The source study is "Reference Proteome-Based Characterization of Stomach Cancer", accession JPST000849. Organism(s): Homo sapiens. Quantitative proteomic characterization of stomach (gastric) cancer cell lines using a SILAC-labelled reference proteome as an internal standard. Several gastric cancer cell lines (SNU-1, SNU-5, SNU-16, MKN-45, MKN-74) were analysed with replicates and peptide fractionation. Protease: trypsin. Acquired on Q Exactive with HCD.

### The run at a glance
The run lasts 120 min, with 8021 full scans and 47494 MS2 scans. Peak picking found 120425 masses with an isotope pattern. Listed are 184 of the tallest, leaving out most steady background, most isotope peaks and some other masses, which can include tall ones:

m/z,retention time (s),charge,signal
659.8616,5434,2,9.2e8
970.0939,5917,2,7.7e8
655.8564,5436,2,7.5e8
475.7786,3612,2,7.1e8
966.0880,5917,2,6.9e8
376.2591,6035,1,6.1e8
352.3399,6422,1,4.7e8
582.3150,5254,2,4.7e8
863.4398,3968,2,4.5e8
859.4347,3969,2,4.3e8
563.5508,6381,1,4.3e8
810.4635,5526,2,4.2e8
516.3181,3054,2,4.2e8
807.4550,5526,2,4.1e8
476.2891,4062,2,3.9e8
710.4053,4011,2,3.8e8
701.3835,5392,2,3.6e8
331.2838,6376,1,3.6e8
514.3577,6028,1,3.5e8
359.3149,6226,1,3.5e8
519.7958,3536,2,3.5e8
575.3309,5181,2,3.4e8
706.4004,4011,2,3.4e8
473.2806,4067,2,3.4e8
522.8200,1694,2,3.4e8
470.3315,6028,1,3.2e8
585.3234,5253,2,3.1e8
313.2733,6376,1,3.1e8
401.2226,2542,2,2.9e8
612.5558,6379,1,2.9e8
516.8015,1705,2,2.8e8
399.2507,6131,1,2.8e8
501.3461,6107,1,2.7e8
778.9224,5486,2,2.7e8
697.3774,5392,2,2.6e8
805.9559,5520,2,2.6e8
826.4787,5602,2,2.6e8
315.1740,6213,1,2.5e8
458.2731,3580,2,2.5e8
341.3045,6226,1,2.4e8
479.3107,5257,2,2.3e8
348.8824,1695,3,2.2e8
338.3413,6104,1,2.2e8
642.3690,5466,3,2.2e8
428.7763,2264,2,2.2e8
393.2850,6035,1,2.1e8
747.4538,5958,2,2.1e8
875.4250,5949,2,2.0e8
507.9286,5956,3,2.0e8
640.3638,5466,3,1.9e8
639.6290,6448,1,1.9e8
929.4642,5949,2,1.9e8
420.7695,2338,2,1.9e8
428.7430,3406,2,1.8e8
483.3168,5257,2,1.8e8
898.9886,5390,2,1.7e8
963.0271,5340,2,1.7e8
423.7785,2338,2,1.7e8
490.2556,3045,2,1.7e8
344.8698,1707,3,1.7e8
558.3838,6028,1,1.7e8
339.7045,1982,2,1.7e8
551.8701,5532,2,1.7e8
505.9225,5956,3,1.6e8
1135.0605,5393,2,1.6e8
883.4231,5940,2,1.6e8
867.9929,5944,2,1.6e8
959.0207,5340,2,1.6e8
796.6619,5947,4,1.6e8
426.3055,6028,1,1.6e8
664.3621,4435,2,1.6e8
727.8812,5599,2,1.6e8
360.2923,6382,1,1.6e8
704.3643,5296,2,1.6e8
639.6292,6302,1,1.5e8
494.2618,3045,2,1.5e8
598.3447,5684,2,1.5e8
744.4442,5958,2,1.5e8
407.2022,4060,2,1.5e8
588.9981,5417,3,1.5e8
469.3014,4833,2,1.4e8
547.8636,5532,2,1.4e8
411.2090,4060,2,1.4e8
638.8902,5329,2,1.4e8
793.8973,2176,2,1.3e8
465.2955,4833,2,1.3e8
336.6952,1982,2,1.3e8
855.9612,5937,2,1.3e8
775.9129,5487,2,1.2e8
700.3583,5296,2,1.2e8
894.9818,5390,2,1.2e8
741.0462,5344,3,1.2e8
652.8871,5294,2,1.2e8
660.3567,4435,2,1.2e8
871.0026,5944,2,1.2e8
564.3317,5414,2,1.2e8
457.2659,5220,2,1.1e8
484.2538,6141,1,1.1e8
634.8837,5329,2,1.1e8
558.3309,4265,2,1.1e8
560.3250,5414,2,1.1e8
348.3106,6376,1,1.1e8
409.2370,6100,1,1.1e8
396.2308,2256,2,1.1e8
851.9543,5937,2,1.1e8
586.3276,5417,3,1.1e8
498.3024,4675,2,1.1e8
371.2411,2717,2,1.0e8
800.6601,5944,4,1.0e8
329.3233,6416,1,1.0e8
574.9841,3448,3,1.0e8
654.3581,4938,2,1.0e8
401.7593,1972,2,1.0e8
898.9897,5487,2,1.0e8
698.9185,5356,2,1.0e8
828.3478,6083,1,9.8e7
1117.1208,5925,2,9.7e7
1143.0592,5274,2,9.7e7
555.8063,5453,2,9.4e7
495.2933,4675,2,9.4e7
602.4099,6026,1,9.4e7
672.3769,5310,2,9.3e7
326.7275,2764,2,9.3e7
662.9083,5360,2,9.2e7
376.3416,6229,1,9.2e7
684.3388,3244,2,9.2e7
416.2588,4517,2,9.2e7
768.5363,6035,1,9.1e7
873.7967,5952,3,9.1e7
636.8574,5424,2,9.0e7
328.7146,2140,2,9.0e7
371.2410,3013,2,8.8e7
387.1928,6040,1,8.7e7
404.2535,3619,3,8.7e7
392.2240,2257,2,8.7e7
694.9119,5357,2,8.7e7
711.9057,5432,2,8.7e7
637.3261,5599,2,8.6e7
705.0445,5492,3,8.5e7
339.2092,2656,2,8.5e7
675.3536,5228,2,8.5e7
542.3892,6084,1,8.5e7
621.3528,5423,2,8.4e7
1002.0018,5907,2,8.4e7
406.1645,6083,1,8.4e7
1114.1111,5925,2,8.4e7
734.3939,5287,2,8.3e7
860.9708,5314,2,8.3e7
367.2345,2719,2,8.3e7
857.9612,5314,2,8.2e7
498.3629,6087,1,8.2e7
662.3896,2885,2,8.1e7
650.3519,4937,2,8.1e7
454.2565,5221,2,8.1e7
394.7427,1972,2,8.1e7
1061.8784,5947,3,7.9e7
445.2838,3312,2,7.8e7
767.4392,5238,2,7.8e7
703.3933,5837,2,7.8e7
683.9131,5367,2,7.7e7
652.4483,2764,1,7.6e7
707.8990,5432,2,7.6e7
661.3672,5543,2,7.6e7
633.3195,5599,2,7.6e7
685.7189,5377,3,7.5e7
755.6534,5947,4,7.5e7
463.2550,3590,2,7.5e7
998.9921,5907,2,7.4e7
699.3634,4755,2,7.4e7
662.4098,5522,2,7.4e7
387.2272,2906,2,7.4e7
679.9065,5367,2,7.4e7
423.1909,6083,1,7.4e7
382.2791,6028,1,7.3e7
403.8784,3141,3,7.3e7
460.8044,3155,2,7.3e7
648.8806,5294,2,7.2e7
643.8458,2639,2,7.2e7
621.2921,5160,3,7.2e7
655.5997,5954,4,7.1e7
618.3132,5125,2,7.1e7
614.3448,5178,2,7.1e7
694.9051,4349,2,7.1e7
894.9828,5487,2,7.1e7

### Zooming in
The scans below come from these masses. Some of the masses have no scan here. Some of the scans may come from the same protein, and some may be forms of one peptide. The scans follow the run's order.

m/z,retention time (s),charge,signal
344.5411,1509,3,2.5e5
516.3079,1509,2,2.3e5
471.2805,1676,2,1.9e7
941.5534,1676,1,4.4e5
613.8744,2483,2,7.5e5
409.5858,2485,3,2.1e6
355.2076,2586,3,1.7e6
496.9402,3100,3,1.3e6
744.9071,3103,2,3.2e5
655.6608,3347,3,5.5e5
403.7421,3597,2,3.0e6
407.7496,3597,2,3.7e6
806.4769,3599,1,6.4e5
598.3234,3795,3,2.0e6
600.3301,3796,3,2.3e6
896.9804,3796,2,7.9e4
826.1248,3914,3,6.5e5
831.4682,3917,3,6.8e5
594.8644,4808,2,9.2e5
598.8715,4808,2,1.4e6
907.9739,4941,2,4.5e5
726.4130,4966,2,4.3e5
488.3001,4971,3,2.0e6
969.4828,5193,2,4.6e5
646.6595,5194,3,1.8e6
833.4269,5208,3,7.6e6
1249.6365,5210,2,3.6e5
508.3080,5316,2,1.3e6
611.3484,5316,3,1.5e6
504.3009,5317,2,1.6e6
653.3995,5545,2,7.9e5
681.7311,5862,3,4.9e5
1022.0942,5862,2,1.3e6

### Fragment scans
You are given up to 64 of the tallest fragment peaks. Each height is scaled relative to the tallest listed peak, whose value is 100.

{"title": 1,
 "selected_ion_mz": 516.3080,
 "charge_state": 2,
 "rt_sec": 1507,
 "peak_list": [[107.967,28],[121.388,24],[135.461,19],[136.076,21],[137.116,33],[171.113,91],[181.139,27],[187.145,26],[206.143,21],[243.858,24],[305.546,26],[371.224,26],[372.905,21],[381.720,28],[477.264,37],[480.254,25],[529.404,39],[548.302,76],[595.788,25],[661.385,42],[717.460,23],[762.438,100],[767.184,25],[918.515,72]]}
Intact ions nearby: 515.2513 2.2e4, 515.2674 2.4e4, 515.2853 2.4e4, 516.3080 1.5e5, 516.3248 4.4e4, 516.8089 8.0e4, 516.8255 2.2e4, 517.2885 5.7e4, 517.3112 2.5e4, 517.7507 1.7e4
Peaks accounted for:
* 137.116 = y1-H2O
* 171.113 = b2
* 371.224 = b4
* 381.720 = y7 2+
* 477.264 = y4
* 548.302 = y5
* 661.385 = y6
* 762.438 = y7
* 918.515 = y9
Putative peptide: IGVTLAGHQK(+8.01) (prob. 99%)
Source protein: Ephrin type-B receptor 3 (EPHB3, P54753) (or a close relative)

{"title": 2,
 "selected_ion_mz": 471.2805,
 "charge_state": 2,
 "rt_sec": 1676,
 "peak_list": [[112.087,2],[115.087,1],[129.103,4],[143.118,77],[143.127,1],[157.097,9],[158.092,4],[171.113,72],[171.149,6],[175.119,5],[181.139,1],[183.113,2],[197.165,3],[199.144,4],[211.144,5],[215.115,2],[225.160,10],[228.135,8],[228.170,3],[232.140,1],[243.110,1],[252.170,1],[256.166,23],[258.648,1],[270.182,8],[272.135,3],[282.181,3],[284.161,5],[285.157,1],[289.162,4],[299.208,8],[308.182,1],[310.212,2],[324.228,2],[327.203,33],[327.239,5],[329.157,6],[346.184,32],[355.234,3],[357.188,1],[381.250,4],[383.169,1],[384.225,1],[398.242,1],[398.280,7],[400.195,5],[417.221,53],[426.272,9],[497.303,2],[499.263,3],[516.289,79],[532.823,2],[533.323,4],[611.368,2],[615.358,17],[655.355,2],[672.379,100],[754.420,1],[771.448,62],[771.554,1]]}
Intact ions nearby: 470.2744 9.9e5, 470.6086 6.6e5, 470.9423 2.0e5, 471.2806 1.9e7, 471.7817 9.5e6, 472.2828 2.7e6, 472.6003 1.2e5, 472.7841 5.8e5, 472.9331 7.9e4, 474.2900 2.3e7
Peaks accounted for:
* 112.087 = imm. R-NH3
* 129.103 = internal-VG-CO
* 143.118 = a2
* 157.097 = internal-VG
* 158.092 = y1-NH3
* 171.113 = b2
* 171.149 = internal-VV-CO
* 175.119 = y1
* 199.144 = internal-VV
* 215.115 = y2-NH3
* 228.135 = internal-VAG
* 232.140 = y2
* 243.110 = internal-AGGG
* 252.170 = b3-H2O
* 256.166 = internal-VVG
* 258.648 = y6 2+
* 270.182 = b3
* 272.135 = y3-NH3
* 285.157 = internal-VAGG
* 289.162 = y3
* 299.208 = a4
* 308.182 = y7 2+
* 327.203 = b4
* 329.157 = y4-NH3
* 346.184 = y4
* 355.234 = internal-VVGV
* 400.195 = y5-NH3
* 417.221 = y5
* 426.272 = b5
* 499.263 = y6-NH3
* 516.289 = y6
* 615.358 = y7
* 655.355 = y8-NH3
* 672.379 = y8
* 754.420 = y9-NH3
* 771.448 = y9
Putative peptide: AVVGVVAGGGR (prob. 99%)
Source protein: Large ribosomal subunit protein uL2 (RPL8, P62917)

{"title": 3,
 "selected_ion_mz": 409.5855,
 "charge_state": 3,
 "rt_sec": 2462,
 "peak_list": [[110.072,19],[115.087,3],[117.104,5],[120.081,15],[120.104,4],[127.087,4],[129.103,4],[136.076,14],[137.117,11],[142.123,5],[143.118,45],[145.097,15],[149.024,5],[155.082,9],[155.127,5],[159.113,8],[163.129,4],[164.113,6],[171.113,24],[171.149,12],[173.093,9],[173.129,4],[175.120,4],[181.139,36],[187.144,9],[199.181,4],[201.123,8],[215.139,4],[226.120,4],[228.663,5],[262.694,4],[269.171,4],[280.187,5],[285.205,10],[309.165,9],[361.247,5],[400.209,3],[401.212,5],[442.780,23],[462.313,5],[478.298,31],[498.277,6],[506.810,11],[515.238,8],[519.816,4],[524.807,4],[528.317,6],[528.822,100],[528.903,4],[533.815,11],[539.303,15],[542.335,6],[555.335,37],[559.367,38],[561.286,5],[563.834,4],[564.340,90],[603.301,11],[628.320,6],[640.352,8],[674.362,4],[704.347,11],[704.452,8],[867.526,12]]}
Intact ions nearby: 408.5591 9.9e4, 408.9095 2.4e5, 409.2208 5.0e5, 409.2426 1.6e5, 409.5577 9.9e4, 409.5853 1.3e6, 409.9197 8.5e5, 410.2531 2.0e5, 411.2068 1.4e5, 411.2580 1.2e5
Peaks accounted for:
* 136.076 = imm. Y
* 143.118 = a2
* 145.097 = internal-AT-CO
* 155.082 = internal-AT-H2O
* 163.129 = y1-H2O
* 164.113 = y1-NH3
* 171.113 = b2
* 173.093 = internal-AT
* 181.139 = y1
* 280.187 = y5 2+
* 361.247 = y6 2+
* 442.780 = y7 2+
* 462.313 = y4
* 478.298 = y8 2+
* 498.277 = internal-TAYR(+6.02)
* 519.816 = y9-H2O 2+
* 528.822 = y9 2+
* 542.335 = y5-NH3
* 555.335 = y10-H2O 2+
* 559.367 = y5
* 564.340 = y10 2+
* 867.526 = y7-NH3
Putative peptide: VATAYR(+6.02)PPALR(+6.02) (prob. 99%)
Source protein: Eukaryotic translation initiation factor 2A (EIF2A, Q9BY44)

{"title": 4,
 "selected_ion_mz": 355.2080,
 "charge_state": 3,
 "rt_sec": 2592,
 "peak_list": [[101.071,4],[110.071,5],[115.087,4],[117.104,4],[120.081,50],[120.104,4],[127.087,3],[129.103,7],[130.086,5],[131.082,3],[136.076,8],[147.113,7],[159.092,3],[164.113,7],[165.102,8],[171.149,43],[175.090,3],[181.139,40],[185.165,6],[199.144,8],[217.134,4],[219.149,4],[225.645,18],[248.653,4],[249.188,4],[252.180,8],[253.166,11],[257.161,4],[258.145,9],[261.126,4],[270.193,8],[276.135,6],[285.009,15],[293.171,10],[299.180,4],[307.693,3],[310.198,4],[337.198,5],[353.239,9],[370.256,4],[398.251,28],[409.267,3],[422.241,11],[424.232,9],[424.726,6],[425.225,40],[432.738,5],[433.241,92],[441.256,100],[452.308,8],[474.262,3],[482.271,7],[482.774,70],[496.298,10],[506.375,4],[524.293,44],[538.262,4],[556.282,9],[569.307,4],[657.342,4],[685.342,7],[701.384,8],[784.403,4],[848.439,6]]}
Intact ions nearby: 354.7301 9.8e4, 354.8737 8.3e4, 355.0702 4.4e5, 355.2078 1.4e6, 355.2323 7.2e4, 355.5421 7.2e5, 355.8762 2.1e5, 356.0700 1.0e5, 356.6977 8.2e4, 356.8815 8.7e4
Peaks accounted for:
* 120.081 = imm. F
* 136.076 = imm. Y
* 164.113 = y1-NH3
* 171.149 = a2
* 181.139 = y1
* 199.144 = b2
* 310.198 = internal-FR(+6.02)
* 409.267 = internal-VFR(+6.02)
* 424.232 = y3-NH3
* 424.726 = y6-NH3 2+
* 425.225 = internal-FR(+6.02)D
* 433.241 = y6 2+
* 441.256 = y3
* 474.262 = y7-NH3 2+
* 482.774 = y7 2+
* 524.293 = internal-VFR(+6.02)D
* 556.282 = y4
* 701.384 = y5-NH3
* 848.439 = y6-NH3
Putative peptide: VVFR(+6.02)DPYR(+6.02) (prob. 99%)
Source protein: Large ribosomal subunit protein uL2 (RPL8, P62917)

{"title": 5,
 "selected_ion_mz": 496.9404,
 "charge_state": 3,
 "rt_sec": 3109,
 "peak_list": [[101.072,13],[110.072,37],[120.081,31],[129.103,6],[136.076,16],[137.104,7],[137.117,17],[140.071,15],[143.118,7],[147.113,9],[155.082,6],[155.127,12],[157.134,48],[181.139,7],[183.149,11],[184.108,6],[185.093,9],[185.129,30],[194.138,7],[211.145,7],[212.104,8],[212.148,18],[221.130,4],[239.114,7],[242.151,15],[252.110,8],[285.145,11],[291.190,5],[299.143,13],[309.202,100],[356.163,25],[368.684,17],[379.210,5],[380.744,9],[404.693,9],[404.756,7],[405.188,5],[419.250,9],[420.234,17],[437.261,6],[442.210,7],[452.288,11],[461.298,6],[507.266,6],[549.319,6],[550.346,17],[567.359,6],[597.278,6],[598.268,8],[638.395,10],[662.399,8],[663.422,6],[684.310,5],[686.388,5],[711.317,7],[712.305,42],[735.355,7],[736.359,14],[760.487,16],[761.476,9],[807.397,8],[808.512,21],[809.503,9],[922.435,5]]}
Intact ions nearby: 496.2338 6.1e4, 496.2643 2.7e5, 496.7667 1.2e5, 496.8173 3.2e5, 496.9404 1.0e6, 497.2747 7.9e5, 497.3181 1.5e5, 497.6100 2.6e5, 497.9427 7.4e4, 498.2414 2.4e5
Peaks accounted for:
* 101.072 = a1
* 110.072 = imm. H
* 120.081 = imm. F
* 137.117 = y1-H2O
* 155.082 = internal-PG
* 155.127 = y1
* 183.149 = internal-PL-CO
* 194.138 = y2-H2O
* 211.145 = internal-PL
* 212.104 = b2-H2O
* 212.148 = y2
* 239.114 = internal-TH
* 242.151 = internal-LQ
* 252.110 = internal-HN
* 291.190 = y3-H2O
* 299.143 = b5-H2O 2+
* 309.202 = y3
* 356.163 = b6-H2O 2+
* 380.744 = y7 2+
* 404.693 = b7-H2O 2+
* 419.250 = y4-H2O
* 420.234 = y4-NH3
* 437.261 = y4
* 452.288 = internal-PLLQ
* 550.346 = y5
* 597.278 = b5-H2O
* 598.268 = b5-NH3
* 663.422 = y6
* 711.317 = b6-H2O
* 712.305 = b6-NH3
* 760.487 = y7
* 922.435 = b8-NH3
Putative peptide: QTFTHNPLLQPGK(+8.01) (prob. 99%)
Source protein: Mitochondrial inner membrane protein OXA1L (OXA1L, Q15070)

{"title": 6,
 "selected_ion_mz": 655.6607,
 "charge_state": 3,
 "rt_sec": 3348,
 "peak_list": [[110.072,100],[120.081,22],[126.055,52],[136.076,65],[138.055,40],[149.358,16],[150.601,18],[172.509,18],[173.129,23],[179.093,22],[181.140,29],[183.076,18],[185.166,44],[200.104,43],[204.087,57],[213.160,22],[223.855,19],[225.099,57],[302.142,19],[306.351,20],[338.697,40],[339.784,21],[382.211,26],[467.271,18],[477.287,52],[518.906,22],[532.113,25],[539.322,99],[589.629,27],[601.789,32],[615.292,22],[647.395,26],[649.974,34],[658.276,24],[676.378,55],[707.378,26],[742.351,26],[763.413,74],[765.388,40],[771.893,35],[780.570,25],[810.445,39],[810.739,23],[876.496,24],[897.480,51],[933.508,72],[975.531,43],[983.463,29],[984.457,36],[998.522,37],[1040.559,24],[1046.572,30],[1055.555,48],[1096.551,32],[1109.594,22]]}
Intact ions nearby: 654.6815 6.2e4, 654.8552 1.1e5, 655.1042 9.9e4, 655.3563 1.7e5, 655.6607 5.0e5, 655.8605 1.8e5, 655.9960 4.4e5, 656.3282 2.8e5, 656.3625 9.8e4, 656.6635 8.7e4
Peaks accounted for:
* 110.072 = imm. H
* 120.081 = imm. F
* 136.076 = imm. Y
* 181.140 = y1
* 183.076 = b2-NH3
* 200.104 = b2
* 204.087 = b4-NH3 2+
* 225.099 = internal-SH
* 338.697 = y6 2+
* 382.211 = y7 2+
* 467.271 = y9 2+
* 539.322 = y5
* 601.789 = b11 2+
* 649.974 = precursor-NH3 3+
* 676.378 = y6
* 742.351 = b14 2+
* 763.413 = y7
* 876.496 = y8
* 933.508 = y9
Putative peptide: AQSHSFPNYGLSHGLTSR(+6.02) (prob. 90%)
Source protein: Haloacid dehalogenase-like hydrolase domain-containing protein 3 (HDHD3, Q9BSH5)

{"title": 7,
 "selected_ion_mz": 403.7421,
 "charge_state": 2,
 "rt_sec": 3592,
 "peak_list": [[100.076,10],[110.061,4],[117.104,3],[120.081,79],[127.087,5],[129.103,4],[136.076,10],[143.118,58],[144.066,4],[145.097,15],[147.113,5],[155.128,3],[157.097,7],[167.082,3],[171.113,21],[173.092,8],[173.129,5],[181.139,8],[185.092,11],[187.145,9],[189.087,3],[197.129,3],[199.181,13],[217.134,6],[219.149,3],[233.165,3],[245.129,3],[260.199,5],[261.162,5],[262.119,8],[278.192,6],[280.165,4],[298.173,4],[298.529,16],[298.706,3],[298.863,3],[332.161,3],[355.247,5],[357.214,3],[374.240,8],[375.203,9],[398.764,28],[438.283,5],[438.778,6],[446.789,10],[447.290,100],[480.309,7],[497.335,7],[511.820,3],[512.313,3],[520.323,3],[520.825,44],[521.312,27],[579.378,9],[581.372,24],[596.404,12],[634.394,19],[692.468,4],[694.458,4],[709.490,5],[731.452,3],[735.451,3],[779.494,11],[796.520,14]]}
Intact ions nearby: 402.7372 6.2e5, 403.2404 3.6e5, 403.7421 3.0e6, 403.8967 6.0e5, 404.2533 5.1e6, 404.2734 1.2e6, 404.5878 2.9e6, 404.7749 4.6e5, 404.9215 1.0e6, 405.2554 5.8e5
Peaks accounted for:
* 120.081 = imm. F
* 129.103 = y1-H2O
* 145.097 = a2
* 147.113 = y1
* 173.092 = b2
* 260.199 = y2
* 261.162 = y4 2+
* 357.214 = y3-NH3
* 374.240 = y3
* 375.203 = internal-IFN
* 521.312 = y4
* 634.394 = y5
* 735.451 = y6
Putative peptide: ATIFNLK (prob. 98%)
Source protein: Eukaryotic translation initiation factor 2A (EIF2A, Q9BY44)

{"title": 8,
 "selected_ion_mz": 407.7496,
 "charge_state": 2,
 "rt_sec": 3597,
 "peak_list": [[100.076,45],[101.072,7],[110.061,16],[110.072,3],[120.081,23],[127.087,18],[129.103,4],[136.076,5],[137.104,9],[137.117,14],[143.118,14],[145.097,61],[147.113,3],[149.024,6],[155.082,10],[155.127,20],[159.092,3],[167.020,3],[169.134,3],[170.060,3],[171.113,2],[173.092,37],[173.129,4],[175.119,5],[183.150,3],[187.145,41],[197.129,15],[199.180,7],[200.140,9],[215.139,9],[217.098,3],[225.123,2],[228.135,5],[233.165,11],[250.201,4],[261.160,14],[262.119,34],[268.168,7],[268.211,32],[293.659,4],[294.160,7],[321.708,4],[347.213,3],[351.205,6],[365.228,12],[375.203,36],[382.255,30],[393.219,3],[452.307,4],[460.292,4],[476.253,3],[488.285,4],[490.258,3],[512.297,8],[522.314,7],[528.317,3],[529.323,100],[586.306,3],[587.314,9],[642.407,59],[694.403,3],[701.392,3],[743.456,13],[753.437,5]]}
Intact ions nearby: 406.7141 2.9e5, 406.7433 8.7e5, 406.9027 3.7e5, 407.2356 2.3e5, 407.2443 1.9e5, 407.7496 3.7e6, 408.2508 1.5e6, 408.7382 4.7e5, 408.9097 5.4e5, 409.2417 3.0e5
Relative to scan 7, the neutral mass is about 8.01 Da heavier. Shared peaks include scan 7's b2. Shifted by that mass: scan 7's y1 to 155.127, y2 to 268.211, y3 to 382.255, y4 to 529.323, y5 to 642.407.
Peaks accounted for:
* 120.081 = imm. F
* 137.117 = y1-H2O
* 145.097 = a2
* 155.082 = b2-H2O
* 155.127 = y1
* 173.092 = b2
* 187.145 = internal-TI-CO
* 197.129 = internal-TI-H2O
* 200.140 = internal-NL-CO
* 215.139 = internal-TI
* 228.135 = internal-NL
* 233.165 = internal-IF-CO
* 250.201 = y2-H2O
* 261.160 = internal-IF
* 262.119 = internal-FN
* 268.168 = b3-H2O
* 268.211 = y2
* 321.708 = y5 2+
* 365.228 = y3-NH3
* 375.203 = internal-IFN
* 382.255 = y3
* 476.253 = internal-TIFN
* 488.285 = internal-IFNL
* 512.297 = y4-NH3
* 529.323 = y4
* 642.407 = y5
* 743.456 = y6
Putative peptide: ATIFNLK(+8.01) (prob. 99%)
Source protein: Eukaryotic translation initiation factor 2A (EIF2A, Q9BY44)

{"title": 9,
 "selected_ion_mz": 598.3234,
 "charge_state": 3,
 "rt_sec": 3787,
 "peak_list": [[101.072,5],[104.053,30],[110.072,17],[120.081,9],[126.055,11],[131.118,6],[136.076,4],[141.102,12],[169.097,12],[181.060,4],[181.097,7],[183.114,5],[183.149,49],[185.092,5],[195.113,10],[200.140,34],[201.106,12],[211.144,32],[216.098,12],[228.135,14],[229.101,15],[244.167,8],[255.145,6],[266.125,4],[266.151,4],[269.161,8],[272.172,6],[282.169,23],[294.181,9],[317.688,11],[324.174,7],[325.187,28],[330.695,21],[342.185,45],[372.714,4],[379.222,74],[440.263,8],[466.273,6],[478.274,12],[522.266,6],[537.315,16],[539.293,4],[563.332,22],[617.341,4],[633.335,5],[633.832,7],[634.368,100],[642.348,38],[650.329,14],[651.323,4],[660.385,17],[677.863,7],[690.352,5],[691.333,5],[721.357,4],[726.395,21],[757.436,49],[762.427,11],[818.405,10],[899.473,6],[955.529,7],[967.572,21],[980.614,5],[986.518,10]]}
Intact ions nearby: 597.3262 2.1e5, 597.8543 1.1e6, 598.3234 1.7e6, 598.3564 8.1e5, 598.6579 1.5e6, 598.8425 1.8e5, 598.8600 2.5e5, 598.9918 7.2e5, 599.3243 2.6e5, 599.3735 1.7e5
Peaks accounted for:
* 101.072 = imm. Q
* 104.053 = imm. M
* 110.072 = imm. H
* 201.106 = a2
* 229.101 = b2
* 255.145 = y2-NH3
* 266.151 = internal-PAP
* 269.161 = y5 2+
* 272.172 = y2
* 317.688 = y6 2+
* 324.174 = b3-H2O
* 342.185 = b3
* 440.263 = y4
* 522.266 = internal-PSLSH
* 537.315 = y5
* 617.341 = y6-NH3
* 633.832 = y12-NH3 2+
* 634.368 = y6
* 642.348 = y12 2+
* 650.329 = internal-PSLSHQ
* 677.863 = y13 2+
* 726.395 = y14 2+
* 762.427 = y7
* 986.518 = y9
Putative peptide: MPLPAPSLSHQPPPAPR (prob. 99%)
Source protein: YLP motif-containing protein 1 (YLPM1, P49750)

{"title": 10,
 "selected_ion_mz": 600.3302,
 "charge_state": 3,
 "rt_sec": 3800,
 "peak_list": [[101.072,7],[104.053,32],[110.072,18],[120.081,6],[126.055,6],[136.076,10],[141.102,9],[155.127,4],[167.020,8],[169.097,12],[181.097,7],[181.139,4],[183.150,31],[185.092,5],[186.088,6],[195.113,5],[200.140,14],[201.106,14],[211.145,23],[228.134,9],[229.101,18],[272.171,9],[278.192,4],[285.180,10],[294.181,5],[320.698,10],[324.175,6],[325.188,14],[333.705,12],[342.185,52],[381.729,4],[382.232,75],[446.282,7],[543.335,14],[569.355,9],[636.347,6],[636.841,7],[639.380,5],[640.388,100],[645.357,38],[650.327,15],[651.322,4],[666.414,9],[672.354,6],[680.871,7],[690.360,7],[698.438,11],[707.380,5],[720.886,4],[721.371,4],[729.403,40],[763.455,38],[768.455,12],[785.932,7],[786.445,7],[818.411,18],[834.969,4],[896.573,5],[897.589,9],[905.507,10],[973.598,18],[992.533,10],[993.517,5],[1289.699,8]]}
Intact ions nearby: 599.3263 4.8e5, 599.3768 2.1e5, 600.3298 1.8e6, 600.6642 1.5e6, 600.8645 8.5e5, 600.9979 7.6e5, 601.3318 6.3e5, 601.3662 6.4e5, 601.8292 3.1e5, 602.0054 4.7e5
Against scan 9, the neutral mass is about 6.02 Da heavier. Shared peaks include that scan's b2 and b3. Shifted by that mass, divided by the ion's charge: that scan's y2 to 278.192, y4 to 446.282, y5 to 543.335, y5 2+ to 272.171, y6 to 640.388.
Peaks accounted for:
* 101.072 = imm. Q
* 104.053 = imm. M
* 110.072 = imm. H
* 141.102 = internal-PA-CO
* 169.097 = internal-PA
* 181.139 = y1
* 183.150 = internal-PL-CO
* 185.092 = internal-PS
* 195.113 = internal-PP
* 201.106 = a2
* 211.145 = internal-PL
* 229.101 = b2
* 272.171 = y5 2+
* 278.192 = y2
* 320.698 = y6 2+
* 324.175 = b3-H2O
* 342.185 = b3
* 446.282 = y4
* 543.335 = y5
* 636.347 = y12-H2O 2+
* 636.841 = y12-NH3 2+
* 640.388 = y6
* 645.357 = y12 2+
* 650.327 = internal-PSLSHQ
* 680.871 = y13 2+
* 720.886 = y14-NH3 2+
* 729.403 = y14 2+
* 905.507 = y8
* 992.533 = y9
* 1289.699 = y12
Putative peptide: MPLPAPSLSHQPPPAPR(+6.02) (prob. 99%)
Source protein: YLP motif-containing protein 1 (YLPM1, P49750)

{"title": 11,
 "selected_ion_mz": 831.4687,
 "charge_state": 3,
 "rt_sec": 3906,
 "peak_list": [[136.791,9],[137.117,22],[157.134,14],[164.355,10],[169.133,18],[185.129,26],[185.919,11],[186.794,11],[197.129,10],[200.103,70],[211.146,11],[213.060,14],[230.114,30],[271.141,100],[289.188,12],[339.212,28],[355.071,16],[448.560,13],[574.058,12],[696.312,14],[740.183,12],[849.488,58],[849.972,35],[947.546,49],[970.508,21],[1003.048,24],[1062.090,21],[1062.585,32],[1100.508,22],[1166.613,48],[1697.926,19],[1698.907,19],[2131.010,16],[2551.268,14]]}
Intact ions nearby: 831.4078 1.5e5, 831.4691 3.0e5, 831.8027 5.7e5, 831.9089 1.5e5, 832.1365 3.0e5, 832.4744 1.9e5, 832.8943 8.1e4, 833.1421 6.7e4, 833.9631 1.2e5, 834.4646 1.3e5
Peaks accounted for:
* 137.117 = y1-H2O
* 157.134 = internal-LA-CO
* 169.133 = internal-PV-CO
* 185.129 = internal-LA
* 197.129 = internal-PV
* 200.103 = b2
* 211.146 = internal-PL
* 230.114 = internal-TQ
* 271.141 = b3
* 339.212 = y3
* 849.488 = y16 2+
* 947.546 = y18 2+
* 970.508 = y9
* 1003.048 = y19-NH3 2+
* 1062.090 = y20 2+
* 1062.585 = y20 2+ isotope
* 1166.613 = y11
Putative peptide: AQAVTQPVPLANK(+8.01)PVPAQSTFPSK(+8.01) (prob. 90%)
Source protein: YLP motif-containing protein 1 (YLPM1, P49750)

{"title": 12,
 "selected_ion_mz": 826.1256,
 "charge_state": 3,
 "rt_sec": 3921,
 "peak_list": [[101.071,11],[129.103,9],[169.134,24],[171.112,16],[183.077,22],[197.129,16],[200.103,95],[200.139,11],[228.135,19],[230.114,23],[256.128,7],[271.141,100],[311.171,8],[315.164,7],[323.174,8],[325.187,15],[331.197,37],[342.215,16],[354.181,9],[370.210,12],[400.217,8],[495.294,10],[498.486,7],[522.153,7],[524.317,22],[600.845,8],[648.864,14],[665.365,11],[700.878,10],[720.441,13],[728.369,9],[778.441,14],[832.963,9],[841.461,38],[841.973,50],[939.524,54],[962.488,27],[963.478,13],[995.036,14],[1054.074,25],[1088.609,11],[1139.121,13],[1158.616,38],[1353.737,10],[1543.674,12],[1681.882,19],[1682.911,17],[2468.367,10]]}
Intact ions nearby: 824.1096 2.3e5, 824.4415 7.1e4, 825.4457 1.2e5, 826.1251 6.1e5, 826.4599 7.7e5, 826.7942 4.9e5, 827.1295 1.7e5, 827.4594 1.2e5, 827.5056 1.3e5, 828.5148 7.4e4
Relative to scan 11, the neutral mass is about 16.03 Da lighter. Recurring here: that scan's b2 and b3. Moved by the same mass, divided by the ion's charge: scan 11's y16 2+ to 841.461, y18 2+ to 939.524, y20 2+ to 1054.074.
Peaks accounted for:
* 101.071 = imm. Q
* 129.103 = y1-H2O
* 169.134 = internal-PV-CO
* 171.112 = internal-AV
* 183.077 = b2-NH3
* 197.129 = internal-PV
* 200.103 = b2
* 230.114 = internal-TQ
* 271.141 = b3
* 325.187 = internal-QPV
* 331.197 = y3
* 342.215 = a4
* 370.210 = b4
* 400.217 = internal-QAVT
* 524.317 = internal-PLANK
* 700.878 = y13 2+
* 832.963 = b17-H2O 2+
* 841.461 = y16 2+
* 841.973 = b17 2+
* 939.524 = y18 2+
* 962.488 = y9
* 995.036 = y19-NH3 2+
* 1054.074 = y20 2+
* 1139.121 = y22 2+
* 1158.616 = y11
Putative peptide: AQAVTQPVPLANKPVPAQSTFPSK (prob. 90%)
Source protein: YLP motif-containing protein 1 (YLPM1, P49750)

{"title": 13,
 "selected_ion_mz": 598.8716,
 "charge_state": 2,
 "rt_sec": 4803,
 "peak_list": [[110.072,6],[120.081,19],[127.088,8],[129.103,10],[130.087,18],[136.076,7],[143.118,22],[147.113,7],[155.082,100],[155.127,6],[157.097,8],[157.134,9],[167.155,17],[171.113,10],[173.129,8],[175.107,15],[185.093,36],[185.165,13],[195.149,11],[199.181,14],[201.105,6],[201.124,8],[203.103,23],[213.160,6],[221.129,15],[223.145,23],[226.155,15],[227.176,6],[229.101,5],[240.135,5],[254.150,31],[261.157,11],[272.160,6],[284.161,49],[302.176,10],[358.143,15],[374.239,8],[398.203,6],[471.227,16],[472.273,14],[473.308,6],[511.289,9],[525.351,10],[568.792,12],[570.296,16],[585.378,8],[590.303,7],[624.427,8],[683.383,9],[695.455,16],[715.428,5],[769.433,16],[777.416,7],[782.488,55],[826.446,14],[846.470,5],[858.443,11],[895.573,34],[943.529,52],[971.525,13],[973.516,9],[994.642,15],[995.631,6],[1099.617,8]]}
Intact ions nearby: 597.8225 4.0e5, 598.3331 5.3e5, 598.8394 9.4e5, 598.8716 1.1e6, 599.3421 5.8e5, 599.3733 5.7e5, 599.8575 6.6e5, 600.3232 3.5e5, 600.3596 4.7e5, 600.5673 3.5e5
Peaks accounted for:
* 155.127 = y1
* 175.107 = a2
* 185.093 = b2-H2O
* 203.103 = b2
* 254.150 = internal-ISA-H2O
* 272.160 = internal-ISA
* 284.161 = b3-H2O
* 302.176 = b3
* 525.351 = y5
* 695.455 = y7
* 782.488 = y8
* 895.573 = y9
* 994.642 = y10
Putative peptide: TTVISAVGTIVK(+8.01) (prob. 99%)
Source protein: SAP30-binding protein (SAP30BP, Q9UHR5)

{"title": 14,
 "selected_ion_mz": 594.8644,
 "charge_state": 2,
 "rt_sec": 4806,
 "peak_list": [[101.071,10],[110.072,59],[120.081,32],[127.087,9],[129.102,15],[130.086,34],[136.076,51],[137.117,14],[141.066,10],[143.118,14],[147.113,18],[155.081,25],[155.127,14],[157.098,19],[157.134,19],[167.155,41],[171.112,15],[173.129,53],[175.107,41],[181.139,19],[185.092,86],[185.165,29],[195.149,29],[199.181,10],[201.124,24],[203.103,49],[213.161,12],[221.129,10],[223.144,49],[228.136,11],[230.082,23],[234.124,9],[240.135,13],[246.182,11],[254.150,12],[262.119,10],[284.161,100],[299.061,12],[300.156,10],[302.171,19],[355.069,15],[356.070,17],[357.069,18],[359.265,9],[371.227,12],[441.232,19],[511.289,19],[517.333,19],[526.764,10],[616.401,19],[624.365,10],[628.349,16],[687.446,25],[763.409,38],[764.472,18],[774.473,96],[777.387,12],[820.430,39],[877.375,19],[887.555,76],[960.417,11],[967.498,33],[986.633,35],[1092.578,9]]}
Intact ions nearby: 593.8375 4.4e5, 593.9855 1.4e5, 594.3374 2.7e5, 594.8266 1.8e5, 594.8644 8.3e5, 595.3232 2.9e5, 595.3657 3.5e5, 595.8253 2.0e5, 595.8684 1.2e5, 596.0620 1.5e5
Against scan 13, the neutral mass is about 8.01 Da lighter. Recurring here: that scan's b2 and b3. Shifted by that mass: scan 13's y1 to 147.113, y5 to 517.333, y7 to 687.446, y8 to 774.473, y9 to 887.555.
Peaks accounted for:
* 129.102 = y1-H2O
* 130.086 = y1-NH3
* 147.113 = y1
* 175.107 = a2
* 185.092 = b2-H2O
* 203.103 = b2
* 228.136 = internal-AVG
* 246.182 = y2
* 284.161 = b3-H2O
* 302.171 = b3
* 359.265 = y3
* 371.227 = internal-VISA
* 517.333 = y5
* 616.401 = y6
* 687.446 = y7
* 774.473 = y8
* 887.555 = y9
* 986.633 = y10
Putative peptide: TTVISAVGTIVK (prob. 99%)
Source protein: SAP30-binding protein (SAP30BP, Q9UHR5)

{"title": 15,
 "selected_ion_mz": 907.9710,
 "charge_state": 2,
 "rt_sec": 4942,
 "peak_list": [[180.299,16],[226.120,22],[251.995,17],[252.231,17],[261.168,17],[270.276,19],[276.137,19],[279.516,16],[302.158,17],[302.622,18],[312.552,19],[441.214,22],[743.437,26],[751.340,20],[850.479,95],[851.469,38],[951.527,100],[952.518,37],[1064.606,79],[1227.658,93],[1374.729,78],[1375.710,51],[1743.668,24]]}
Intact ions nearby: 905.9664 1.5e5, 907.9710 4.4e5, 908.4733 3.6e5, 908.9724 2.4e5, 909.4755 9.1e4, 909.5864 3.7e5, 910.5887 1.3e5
Peaks accounted for:
* 226.120 = b3
* 261.168 = y2-NH3
* 276.137 = internal-QF
* 441.214 = b5
* 751.340 = b7
* 850.479 = y8
* 951.527 = y9
* 1064.606 = y10
* 1227.658 = y11
* 1374.729 = y12
Putative peptide: GPASQFYITPSTSLSPR(+6.02) (prob. 90%)
Source protein: YLP motif-containing protein 1 (YLPM1, P49750)

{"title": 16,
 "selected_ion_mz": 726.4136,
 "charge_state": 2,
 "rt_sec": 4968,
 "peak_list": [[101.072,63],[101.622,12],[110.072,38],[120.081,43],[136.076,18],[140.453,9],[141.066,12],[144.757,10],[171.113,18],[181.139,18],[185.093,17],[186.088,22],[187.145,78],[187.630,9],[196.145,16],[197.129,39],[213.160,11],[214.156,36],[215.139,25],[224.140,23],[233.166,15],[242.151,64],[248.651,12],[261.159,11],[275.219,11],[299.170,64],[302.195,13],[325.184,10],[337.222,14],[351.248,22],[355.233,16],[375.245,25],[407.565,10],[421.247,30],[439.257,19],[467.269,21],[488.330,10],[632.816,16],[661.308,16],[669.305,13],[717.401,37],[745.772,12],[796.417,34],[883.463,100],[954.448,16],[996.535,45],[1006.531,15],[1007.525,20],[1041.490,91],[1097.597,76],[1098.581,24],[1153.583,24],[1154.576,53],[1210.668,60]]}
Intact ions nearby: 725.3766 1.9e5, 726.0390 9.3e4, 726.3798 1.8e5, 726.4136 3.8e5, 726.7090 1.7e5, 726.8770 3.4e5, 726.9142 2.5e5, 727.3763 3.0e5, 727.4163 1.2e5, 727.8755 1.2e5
Peaks accounted for:
* 101.072 = a1
* 181.139 = y1
* 187.145 = internal-LT-CO
* 197.129 = internal-LT-H2O
* 214.156 = a2
* 215.139 = internal-LT
* 224.140 = b2-H2O
* 242.151 = b2
* 337.222 = b3-H2O
* 355.233 = b3
* 439.257 = b4-NH3
* 467.269 = y4
* 717.401 = precursor-H2O 2+
* 796.417 = y7
* 883.463 = y8
* 996.535 = y9
* 1097.597 = y10
* 1210.668 = y11
Putative peptide: QLLTLSSELSQAR(+6.02) (prob. 99%)
Source protein: Ezrin (EZR, P15311)

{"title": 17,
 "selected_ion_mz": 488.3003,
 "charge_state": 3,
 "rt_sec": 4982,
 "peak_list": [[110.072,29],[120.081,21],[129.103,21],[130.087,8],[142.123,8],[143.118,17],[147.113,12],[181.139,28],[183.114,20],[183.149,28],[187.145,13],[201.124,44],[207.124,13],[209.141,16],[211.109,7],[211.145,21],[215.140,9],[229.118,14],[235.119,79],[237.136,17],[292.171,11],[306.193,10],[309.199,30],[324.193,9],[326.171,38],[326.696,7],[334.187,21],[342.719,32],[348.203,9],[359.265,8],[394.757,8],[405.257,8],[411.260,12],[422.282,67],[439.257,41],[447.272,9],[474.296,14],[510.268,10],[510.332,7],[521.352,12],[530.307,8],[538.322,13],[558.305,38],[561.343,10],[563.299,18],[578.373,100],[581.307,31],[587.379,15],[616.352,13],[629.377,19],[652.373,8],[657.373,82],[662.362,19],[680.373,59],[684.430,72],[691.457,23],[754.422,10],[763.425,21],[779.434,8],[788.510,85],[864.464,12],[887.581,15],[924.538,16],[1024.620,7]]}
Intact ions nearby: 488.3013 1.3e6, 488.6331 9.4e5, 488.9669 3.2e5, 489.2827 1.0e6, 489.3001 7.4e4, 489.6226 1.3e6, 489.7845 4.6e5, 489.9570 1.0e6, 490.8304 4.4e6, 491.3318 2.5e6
Peaks accounted for:
* 110.072 = imm. H
* 181.139 = y1
* 183.149 = internal-LP-CO
* 201.124 = a2
* 207.124 = internal-PH-CO
* 209.141 = internal-HV-CO
* 211.109 = b2-H2O
* 211.145 = internal-LP
* 229.118 = b2
* 235.119 = internal-PH
* 237.136 = internal-HV
* 292.171 = y2-NH3
* 309.199 = y2
* 324.193 = b3-H2O
* 334.187 = internal-PHV
* 348.203 = internal-LPH
* 394.757 = y7 2+
* 405.257 = y3-NH3
* 411.260 = a4
* 422.282 = y3
* 439.257 = b4
* 447.272 = internal-VLPH
* 521.352 = y4
* 558.305 = b5-H2O
* 561.343 = y10 2+
* 578.373 = y5
* 657.373 = b6-H2O
* 691.457 = y6
* 754.422 = b7-H2O
* 788.510 = y7
* 887.581 = y8
* 924.538 = b9-H2O
Putative peptide: EVLPHVPLGVIQR(+6.02) (prob. 99%)
Source protein: Lipid droplet-regulating VLDL assembly factor AUP1 (AUP1, Q9Y679)

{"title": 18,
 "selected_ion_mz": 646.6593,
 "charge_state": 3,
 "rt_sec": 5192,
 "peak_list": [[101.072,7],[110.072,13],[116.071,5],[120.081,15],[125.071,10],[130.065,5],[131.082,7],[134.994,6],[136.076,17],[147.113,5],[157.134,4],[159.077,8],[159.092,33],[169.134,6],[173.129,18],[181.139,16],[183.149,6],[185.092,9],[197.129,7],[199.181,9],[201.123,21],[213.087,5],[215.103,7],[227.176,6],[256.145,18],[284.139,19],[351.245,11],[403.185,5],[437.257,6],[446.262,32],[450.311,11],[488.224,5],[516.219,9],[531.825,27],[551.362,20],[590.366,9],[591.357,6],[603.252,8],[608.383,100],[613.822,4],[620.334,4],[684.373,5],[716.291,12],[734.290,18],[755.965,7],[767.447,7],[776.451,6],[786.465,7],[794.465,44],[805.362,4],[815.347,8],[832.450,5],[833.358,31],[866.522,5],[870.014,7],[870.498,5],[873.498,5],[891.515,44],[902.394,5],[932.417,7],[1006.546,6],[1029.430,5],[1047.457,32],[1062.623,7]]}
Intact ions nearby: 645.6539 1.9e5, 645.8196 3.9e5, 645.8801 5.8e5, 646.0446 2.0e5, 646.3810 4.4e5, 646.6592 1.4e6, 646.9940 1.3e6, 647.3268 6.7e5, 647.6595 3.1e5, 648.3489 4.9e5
Peaks accounted for:
* 110.072 = imm. H
* 131.082 = a2
* 136.076 = imm. Y
* 159.077 = b2
* 159.092 = imm. W
* 173.129 = internal-TV-CO
* 181.139 = y1
* 185.092 = internal-DP-CO
* 201.123 = internal-TV
* 213.087 = internal-DP
* 215.103 = internal-VD
* 256.145 = internal-PW-CO
* 284.139 = internal-PW
* 351.245 = y3
* 437.257 = y8-H2O 2+
* 446.262 = y8 2+
* 450.311 = y4
* 488.224 = a5
* 516.219 = b5
* 551.362 = y5
* 590.366 = y6-H2O
* 591.357 = y6-NH3
* 603.252 = b6
* 608.383 = y6
* 716.291 = b7-H2O
* 734.290 = b7
* 776.451 = y7-H2O
* 794.465 = y7
* 805.362 = a8
* 815.347 = b8-H2O
* 833.358 = b8
* 873.498 = y8-H2O
* 891.515 = y8
* 1006.546 = y9
* 1047.457 = b10
Putative peptide: ASYGHSMVVDPWGTVVAR(+6.02) (prob. 99%)
Source protein: Deaminated glutathione amidase (NIT1, Q86X76)

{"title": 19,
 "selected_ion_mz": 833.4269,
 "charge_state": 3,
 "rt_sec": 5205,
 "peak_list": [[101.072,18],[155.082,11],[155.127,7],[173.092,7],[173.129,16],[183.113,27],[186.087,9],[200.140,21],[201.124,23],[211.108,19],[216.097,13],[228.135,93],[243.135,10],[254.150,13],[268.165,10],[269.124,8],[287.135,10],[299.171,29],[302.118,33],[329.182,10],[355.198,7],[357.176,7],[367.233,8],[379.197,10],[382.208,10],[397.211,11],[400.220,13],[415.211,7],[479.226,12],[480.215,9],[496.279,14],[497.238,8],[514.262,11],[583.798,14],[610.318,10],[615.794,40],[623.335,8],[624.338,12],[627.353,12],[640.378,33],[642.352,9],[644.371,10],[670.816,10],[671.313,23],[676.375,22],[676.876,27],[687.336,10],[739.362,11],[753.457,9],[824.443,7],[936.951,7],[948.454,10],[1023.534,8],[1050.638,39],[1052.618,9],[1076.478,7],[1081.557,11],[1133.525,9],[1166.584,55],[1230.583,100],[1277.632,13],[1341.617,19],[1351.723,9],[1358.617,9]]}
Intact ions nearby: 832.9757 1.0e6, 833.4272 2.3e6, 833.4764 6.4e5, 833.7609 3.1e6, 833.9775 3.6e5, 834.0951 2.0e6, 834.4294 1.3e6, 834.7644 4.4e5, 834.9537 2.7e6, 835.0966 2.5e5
Peaks accounted for:
* 101.072 = imm. Q
* 155.082 = internal-PG
* 155.127 = y1
* 173.092 = internal-AT
* 173.129 = internal-TV-CO
* 183.113 = internal-TV-H2O
* 186.087 = internal-NA
* 200.140 = a2
* 201.124 = internal-TV
* 211.108 = b2-NH3
* 216.097 = internal-TN
* 228.135 = b2
* 243.135 = internal-IE
* 269.124 = internal-NAT-H2O
* 287.135 = internal-NAT
* 299.171 = b3
* 329.182 = internal-TNI
* 357.176 = internal-NIE
* 382.208 = b4-H2O
* 400.220 = b4
* 497.238 = b5-NH3
* 514.262 = b5
* 583.798 = y10-CH4SO 2+
* 610.318 = b6-NH3
* 615.794 = y10 2+
* 623.335 = y5-CH4SO
* 627.353 = b6
* 670.816 = y11-H2O 2+
* 671.313 = y11-NH3 2+
* 687.336 = y5
* 739.362 = b7-NH3
* 948.454 = y7
* 1133.525 = y9
* 1166.584 = y10-CH4SO
* 1230.583 = y10
* 1341.617 = y11-NH3
Putative peptide: LNATNIELATVQPGQNFHM(+15.99)FTK(+8.01) (prob. 99%)
Source protein: Proteasome subunit alpha type-5 (PSMA5, P28066)

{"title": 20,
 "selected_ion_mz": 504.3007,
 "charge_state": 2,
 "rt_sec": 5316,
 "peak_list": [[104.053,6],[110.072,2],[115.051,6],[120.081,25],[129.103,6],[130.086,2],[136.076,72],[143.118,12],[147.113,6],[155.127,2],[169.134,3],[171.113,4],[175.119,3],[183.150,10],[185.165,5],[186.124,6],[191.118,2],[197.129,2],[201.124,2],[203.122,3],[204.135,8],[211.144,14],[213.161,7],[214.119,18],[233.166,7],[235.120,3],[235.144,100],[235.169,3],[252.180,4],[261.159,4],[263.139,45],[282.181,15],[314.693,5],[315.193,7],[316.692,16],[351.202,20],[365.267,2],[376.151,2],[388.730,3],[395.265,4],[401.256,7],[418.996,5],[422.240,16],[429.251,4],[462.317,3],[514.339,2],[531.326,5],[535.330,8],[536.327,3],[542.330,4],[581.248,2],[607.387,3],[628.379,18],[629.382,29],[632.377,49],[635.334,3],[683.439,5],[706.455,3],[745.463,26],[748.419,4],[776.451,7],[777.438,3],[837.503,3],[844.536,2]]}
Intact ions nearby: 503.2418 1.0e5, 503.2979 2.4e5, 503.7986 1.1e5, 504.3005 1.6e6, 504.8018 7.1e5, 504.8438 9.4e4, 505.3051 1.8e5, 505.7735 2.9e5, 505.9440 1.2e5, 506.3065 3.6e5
Peaks accounted for:
* 120.081 = imm. F
* 129.103 = y1-H2O
* 130.086 = y1-NH3
* 136.076 = imm. Y
* 147.113 = y1
* 183.150 = internal-LP-CO
* 185.165 = internal-VL-CO
* 186.124 = y2-H2O
* 204.135 = y2
* 211.144 = internal-LP
* 213.161 = internal-VL
* 235.144 = a2
* 263.139 = b2
* 282.181 = internal-PLA
* 316.692 = y6 2+
* 351.202 = y3
* 395.265 = internal-LPLA
* 422.240 = y4
* 429.251 = internal-PLAF
* 535.330 = y5
* 632.377 = y6
* 745.463 = y7
* 844.536 = y8
Putative peptide: YVLPLAFGK (prob. 99%)
Source protein: Solute carrier family 35 member E1 (SLC35E1, Q96K37)

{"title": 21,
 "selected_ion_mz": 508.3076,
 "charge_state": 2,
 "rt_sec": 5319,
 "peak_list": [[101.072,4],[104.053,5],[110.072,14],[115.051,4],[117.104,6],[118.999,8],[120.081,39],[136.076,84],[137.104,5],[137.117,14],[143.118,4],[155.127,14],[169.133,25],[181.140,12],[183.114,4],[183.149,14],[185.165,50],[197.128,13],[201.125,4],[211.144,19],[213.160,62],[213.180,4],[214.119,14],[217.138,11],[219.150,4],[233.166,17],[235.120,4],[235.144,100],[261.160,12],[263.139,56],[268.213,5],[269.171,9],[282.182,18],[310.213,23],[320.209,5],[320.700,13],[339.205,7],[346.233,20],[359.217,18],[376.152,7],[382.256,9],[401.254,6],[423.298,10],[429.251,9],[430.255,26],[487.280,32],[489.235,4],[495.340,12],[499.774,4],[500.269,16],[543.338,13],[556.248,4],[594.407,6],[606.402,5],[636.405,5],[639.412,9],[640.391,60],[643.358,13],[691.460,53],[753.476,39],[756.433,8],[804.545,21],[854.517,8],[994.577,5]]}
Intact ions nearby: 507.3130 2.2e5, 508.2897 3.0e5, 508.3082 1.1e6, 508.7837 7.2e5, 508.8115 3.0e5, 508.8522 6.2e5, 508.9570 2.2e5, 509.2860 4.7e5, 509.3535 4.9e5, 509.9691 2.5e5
Compared with scan 20, the neutral mass is about 8.01 Da heavier. Shared peaks include scan 20's b2. Shifted by that mass: that scan's y1 to 155.127, y3 to 359.217, y4 to 430.255, y5 to 543.338, y6 to 640.391.
Peaks accounted for:
* 120.081 = imm. F
* 136.076 = imm. Y
* 137.117 = y1-H2O
* 155.127 = y1
* 183.149 = internal-LP-CO
* 185.165 = internal-VL-CO
* 211.144 = internal-LP
* 213.160 = internal-VL
* 235.144 = a2
* 263.139 = b2
* 282.182 = internal-PLA
* 310.213 = internal-VLP
* 320.700 = y6 2+
* 359.217 = y3
* 423.298 = internal-VLPL
* 429.251 = internal-PLAF
* 430.255 = y4
* 543.338 = y5
* 640.391 = y6
* 753.476 = y7
Putative peptide: YVLPLAFGK(+8.01) (prob. 99%)
Source protein: Solute carrier family 35 member E1 (SLC35E1, Q96K37)

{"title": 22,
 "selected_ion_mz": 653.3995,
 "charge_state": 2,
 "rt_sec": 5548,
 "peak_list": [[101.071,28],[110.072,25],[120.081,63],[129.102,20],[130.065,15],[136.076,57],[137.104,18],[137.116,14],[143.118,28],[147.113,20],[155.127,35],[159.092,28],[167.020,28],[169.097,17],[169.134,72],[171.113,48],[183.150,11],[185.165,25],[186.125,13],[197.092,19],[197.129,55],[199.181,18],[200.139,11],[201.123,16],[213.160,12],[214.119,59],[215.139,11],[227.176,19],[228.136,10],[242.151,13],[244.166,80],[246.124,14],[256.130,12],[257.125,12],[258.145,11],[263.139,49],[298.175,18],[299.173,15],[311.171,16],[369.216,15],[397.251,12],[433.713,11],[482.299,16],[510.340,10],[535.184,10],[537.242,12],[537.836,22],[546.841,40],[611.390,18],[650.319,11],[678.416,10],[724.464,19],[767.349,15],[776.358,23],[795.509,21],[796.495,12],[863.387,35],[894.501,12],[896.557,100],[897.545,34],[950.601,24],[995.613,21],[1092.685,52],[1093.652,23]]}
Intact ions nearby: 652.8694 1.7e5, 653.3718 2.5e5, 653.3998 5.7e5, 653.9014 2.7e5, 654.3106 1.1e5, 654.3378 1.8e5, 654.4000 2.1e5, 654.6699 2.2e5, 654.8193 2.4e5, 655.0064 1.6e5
Peaks accounted for:
* 137.116 = y1-H2O
* 155.127 = y1
* 186.125 = a2
* 197.092 = b2-NH3
* 214.119 = b2
* 298.175 = internal-PVT
* 311.171 = b3
* 369.216 = internal-PVTA
* 397.251 = y3
* 482.299 = internal-PVTAL
* 510.340 = y4
* 537.836 = y10-H2O 2+
* 546.841 = y10 2+
* 611.390 = y5
* 724.464 = y6
* 795.509 = y7
* 896.557 = y8
* 995.613 = y9
* 1092.685 = y10
Putative peptide: VNPVTALTLLEK(+8.01) (prob. 99%)
Source protein: Exocyst complex component 6B (EXOC6B, Q9Y2D4)

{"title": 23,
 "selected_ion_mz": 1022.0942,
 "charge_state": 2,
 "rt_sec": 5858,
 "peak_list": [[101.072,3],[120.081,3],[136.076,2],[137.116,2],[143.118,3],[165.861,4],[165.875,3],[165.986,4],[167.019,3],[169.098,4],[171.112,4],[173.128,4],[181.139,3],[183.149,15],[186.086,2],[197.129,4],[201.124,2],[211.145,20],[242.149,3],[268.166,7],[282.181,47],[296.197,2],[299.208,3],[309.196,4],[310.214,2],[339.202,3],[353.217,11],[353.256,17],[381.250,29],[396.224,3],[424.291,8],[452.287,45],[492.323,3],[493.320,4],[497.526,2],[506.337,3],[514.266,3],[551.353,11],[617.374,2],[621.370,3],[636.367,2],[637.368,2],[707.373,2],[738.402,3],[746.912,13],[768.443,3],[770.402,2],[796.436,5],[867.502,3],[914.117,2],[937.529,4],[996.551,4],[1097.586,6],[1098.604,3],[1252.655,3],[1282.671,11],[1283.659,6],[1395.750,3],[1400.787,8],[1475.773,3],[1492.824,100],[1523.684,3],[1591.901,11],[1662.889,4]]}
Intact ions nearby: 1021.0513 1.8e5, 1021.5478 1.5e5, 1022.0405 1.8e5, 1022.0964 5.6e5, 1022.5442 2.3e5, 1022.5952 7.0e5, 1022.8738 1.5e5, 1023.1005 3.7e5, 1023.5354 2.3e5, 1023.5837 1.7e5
Peaks accounted for:
* 101.072 = imm. Q
* 120.081 = imm. F
* 143.118 = a2
* 171.112 = b2
* 181.139 = y1
* 183.149 = internal-PL-CO
* 186.086 = internal-GQ
* 197.129 = internal-VP
* 211.145 = internal-PL
* 242.149 = internal-LQ
* 268.166 = b3
* 282.181 = internal-PLA
* 309.196 = y2
* 310.214 = internal-VPL
* 353.256 = a4
* 381.250 = b4
* 396.224 = internal-PLGQ
* 424.291 = a5
* 452.287 = b5
* 493.320 = y4
* 551.353 = b6
* 621.370 = y5
* 738.402 = y13-NH3 2+
* 746.912 = y13 2+
* 768.443 = y6
* 796.436 = y14 2+
* 867.502 = y7
* 996.551 = y8
* 1097.586 = y9
* 1282.671 = y11
* 1395.750 = y12
* 1475.773 = y13-NH3
* 1492.824 = y13
* 1591.901 = y14
Putative peptide: AVPLAVPLGQTEVFQALQR(+6.02) (prob. 99%)
Source protein: THO complex subunit 6 (THOC6, Q86W42)

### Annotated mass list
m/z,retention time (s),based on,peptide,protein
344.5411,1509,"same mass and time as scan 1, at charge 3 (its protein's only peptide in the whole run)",IGVTLAGHQK(+8.01),EPHB3 (or a close relative) (rests on one peptide)
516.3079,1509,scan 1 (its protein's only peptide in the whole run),IGVTLAGHQK(+8.01),EPHB3 (or a close relative) (rests on one peptide)
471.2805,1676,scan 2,AVVGVVAGGGR,RPL8
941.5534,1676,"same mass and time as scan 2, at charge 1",AVVGVVAGGGR,RPL8
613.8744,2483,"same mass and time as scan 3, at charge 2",VATAYR(+6.02)PPALR(+6.02),EIF2A
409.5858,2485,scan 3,VATAYR(+6.02)PPALR(+6.02),EIF2A
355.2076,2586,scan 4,VVFR(+6.02)DPYR(+6.02),RPL8
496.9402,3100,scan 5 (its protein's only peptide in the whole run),QTFTHNPLLQPGK(+8.01),OXA1L (rests on one peptide)
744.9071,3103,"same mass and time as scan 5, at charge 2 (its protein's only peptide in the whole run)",QTFTHNPLLQPGK(+8.01),OXA1L (rests on one peptide)
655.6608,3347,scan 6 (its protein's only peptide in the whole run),AQSHSFPNYGLSHGLTSR(+6.02),HDHD3 (rests on one peptide)
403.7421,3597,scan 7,ATIFNLK,EIF2A
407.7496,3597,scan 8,ATIFNLK(+8.01),EIF2A
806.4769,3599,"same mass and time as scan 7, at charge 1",ATIFNLK,EIF2A
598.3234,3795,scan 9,MPLPAPSLSHQPPPAPR,YLPM1
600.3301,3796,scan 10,MPLPAPSLSHQPPPAPR(+6.02),YLPM1
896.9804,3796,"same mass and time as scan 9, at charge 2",MPLPAPSLSHQPPPAPR,YLPM1
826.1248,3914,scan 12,AQAVTQPVPLANKPVPAQSTFPSK,YLPM1
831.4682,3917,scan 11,AQAVTQPVPLANK(+8.01)PVPAQSTFPSK(+8.01),YLPM1
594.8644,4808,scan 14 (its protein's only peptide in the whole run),TTVISAVGTIVK,SAP30BP (rests on one peptide)
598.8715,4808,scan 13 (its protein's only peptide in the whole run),TTVISAVGTIVK(+8.01),SAP30BP (rests on one peptide)
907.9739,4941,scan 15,GPASQFYITPSTSLSPR(+6.02),YLPM1
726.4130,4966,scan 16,QLLTLSSELSQAR(+6.02),EZR
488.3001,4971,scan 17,EVLPHVPLGVIQR(+6.02),AUP1
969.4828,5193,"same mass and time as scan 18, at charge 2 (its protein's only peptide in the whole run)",ASYGHSMVVDPWGTVVAR(+6.02),NIT1 (rests on one peptide)
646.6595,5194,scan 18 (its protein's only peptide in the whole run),ASYGHSMVVDPWGTVVAR(+6.02),NIT1 (rests on one peptide)
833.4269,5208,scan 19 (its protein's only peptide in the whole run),LNATNIELATVQPGQNFHM(+15.99)FTK(+8.01),PSMA5 (rests on one peptide)
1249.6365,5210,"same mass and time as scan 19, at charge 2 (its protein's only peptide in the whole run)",LNATNIELATVQPGQNFHM(+15.99)FTK(+8.01),PSMA5 (rests on one peptide)
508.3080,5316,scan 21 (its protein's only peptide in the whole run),YVLPLAFGK(+8.01),SLC35E1 (rests on one peptide)
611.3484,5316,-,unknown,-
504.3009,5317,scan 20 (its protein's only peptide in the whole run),YVLPLAFGK,SLC35E1 (rests on one peptide)
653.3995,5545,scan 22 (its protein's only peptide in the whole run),VNPVTALTLLEK(+8.01),EXOC6B (rests on one peptide)
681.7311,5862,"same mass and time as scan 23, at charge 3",AVPLAVPLGQTEVFQALQR(+6.02),THOC6
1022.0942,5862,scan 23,AVPLAVPLGQTEVFQALQR(+6.02),THOC6

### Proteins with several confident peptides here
- Scans 2 and 4: 2 peptides of Large ribosomal subunit protein uL2 (RPL8, P62917). These scans cover residues 61-68 and 164-174 of its 257 residues.
- Scans 3, 7 and 8: 2 peptides of Eukaryotic translation initiation factor 2A (EIF2A, Q9BY44). These scans cover residues 299-305 and 442-452 of its 585 residues.
- Scans 9, 10, 11, 12 and 15: 3 peptides of YLP motif-containing protein 1 (YLPM1, P49750). These scans cover residues 815-831, 938-961 and 1793-1809 of its 2146 residues.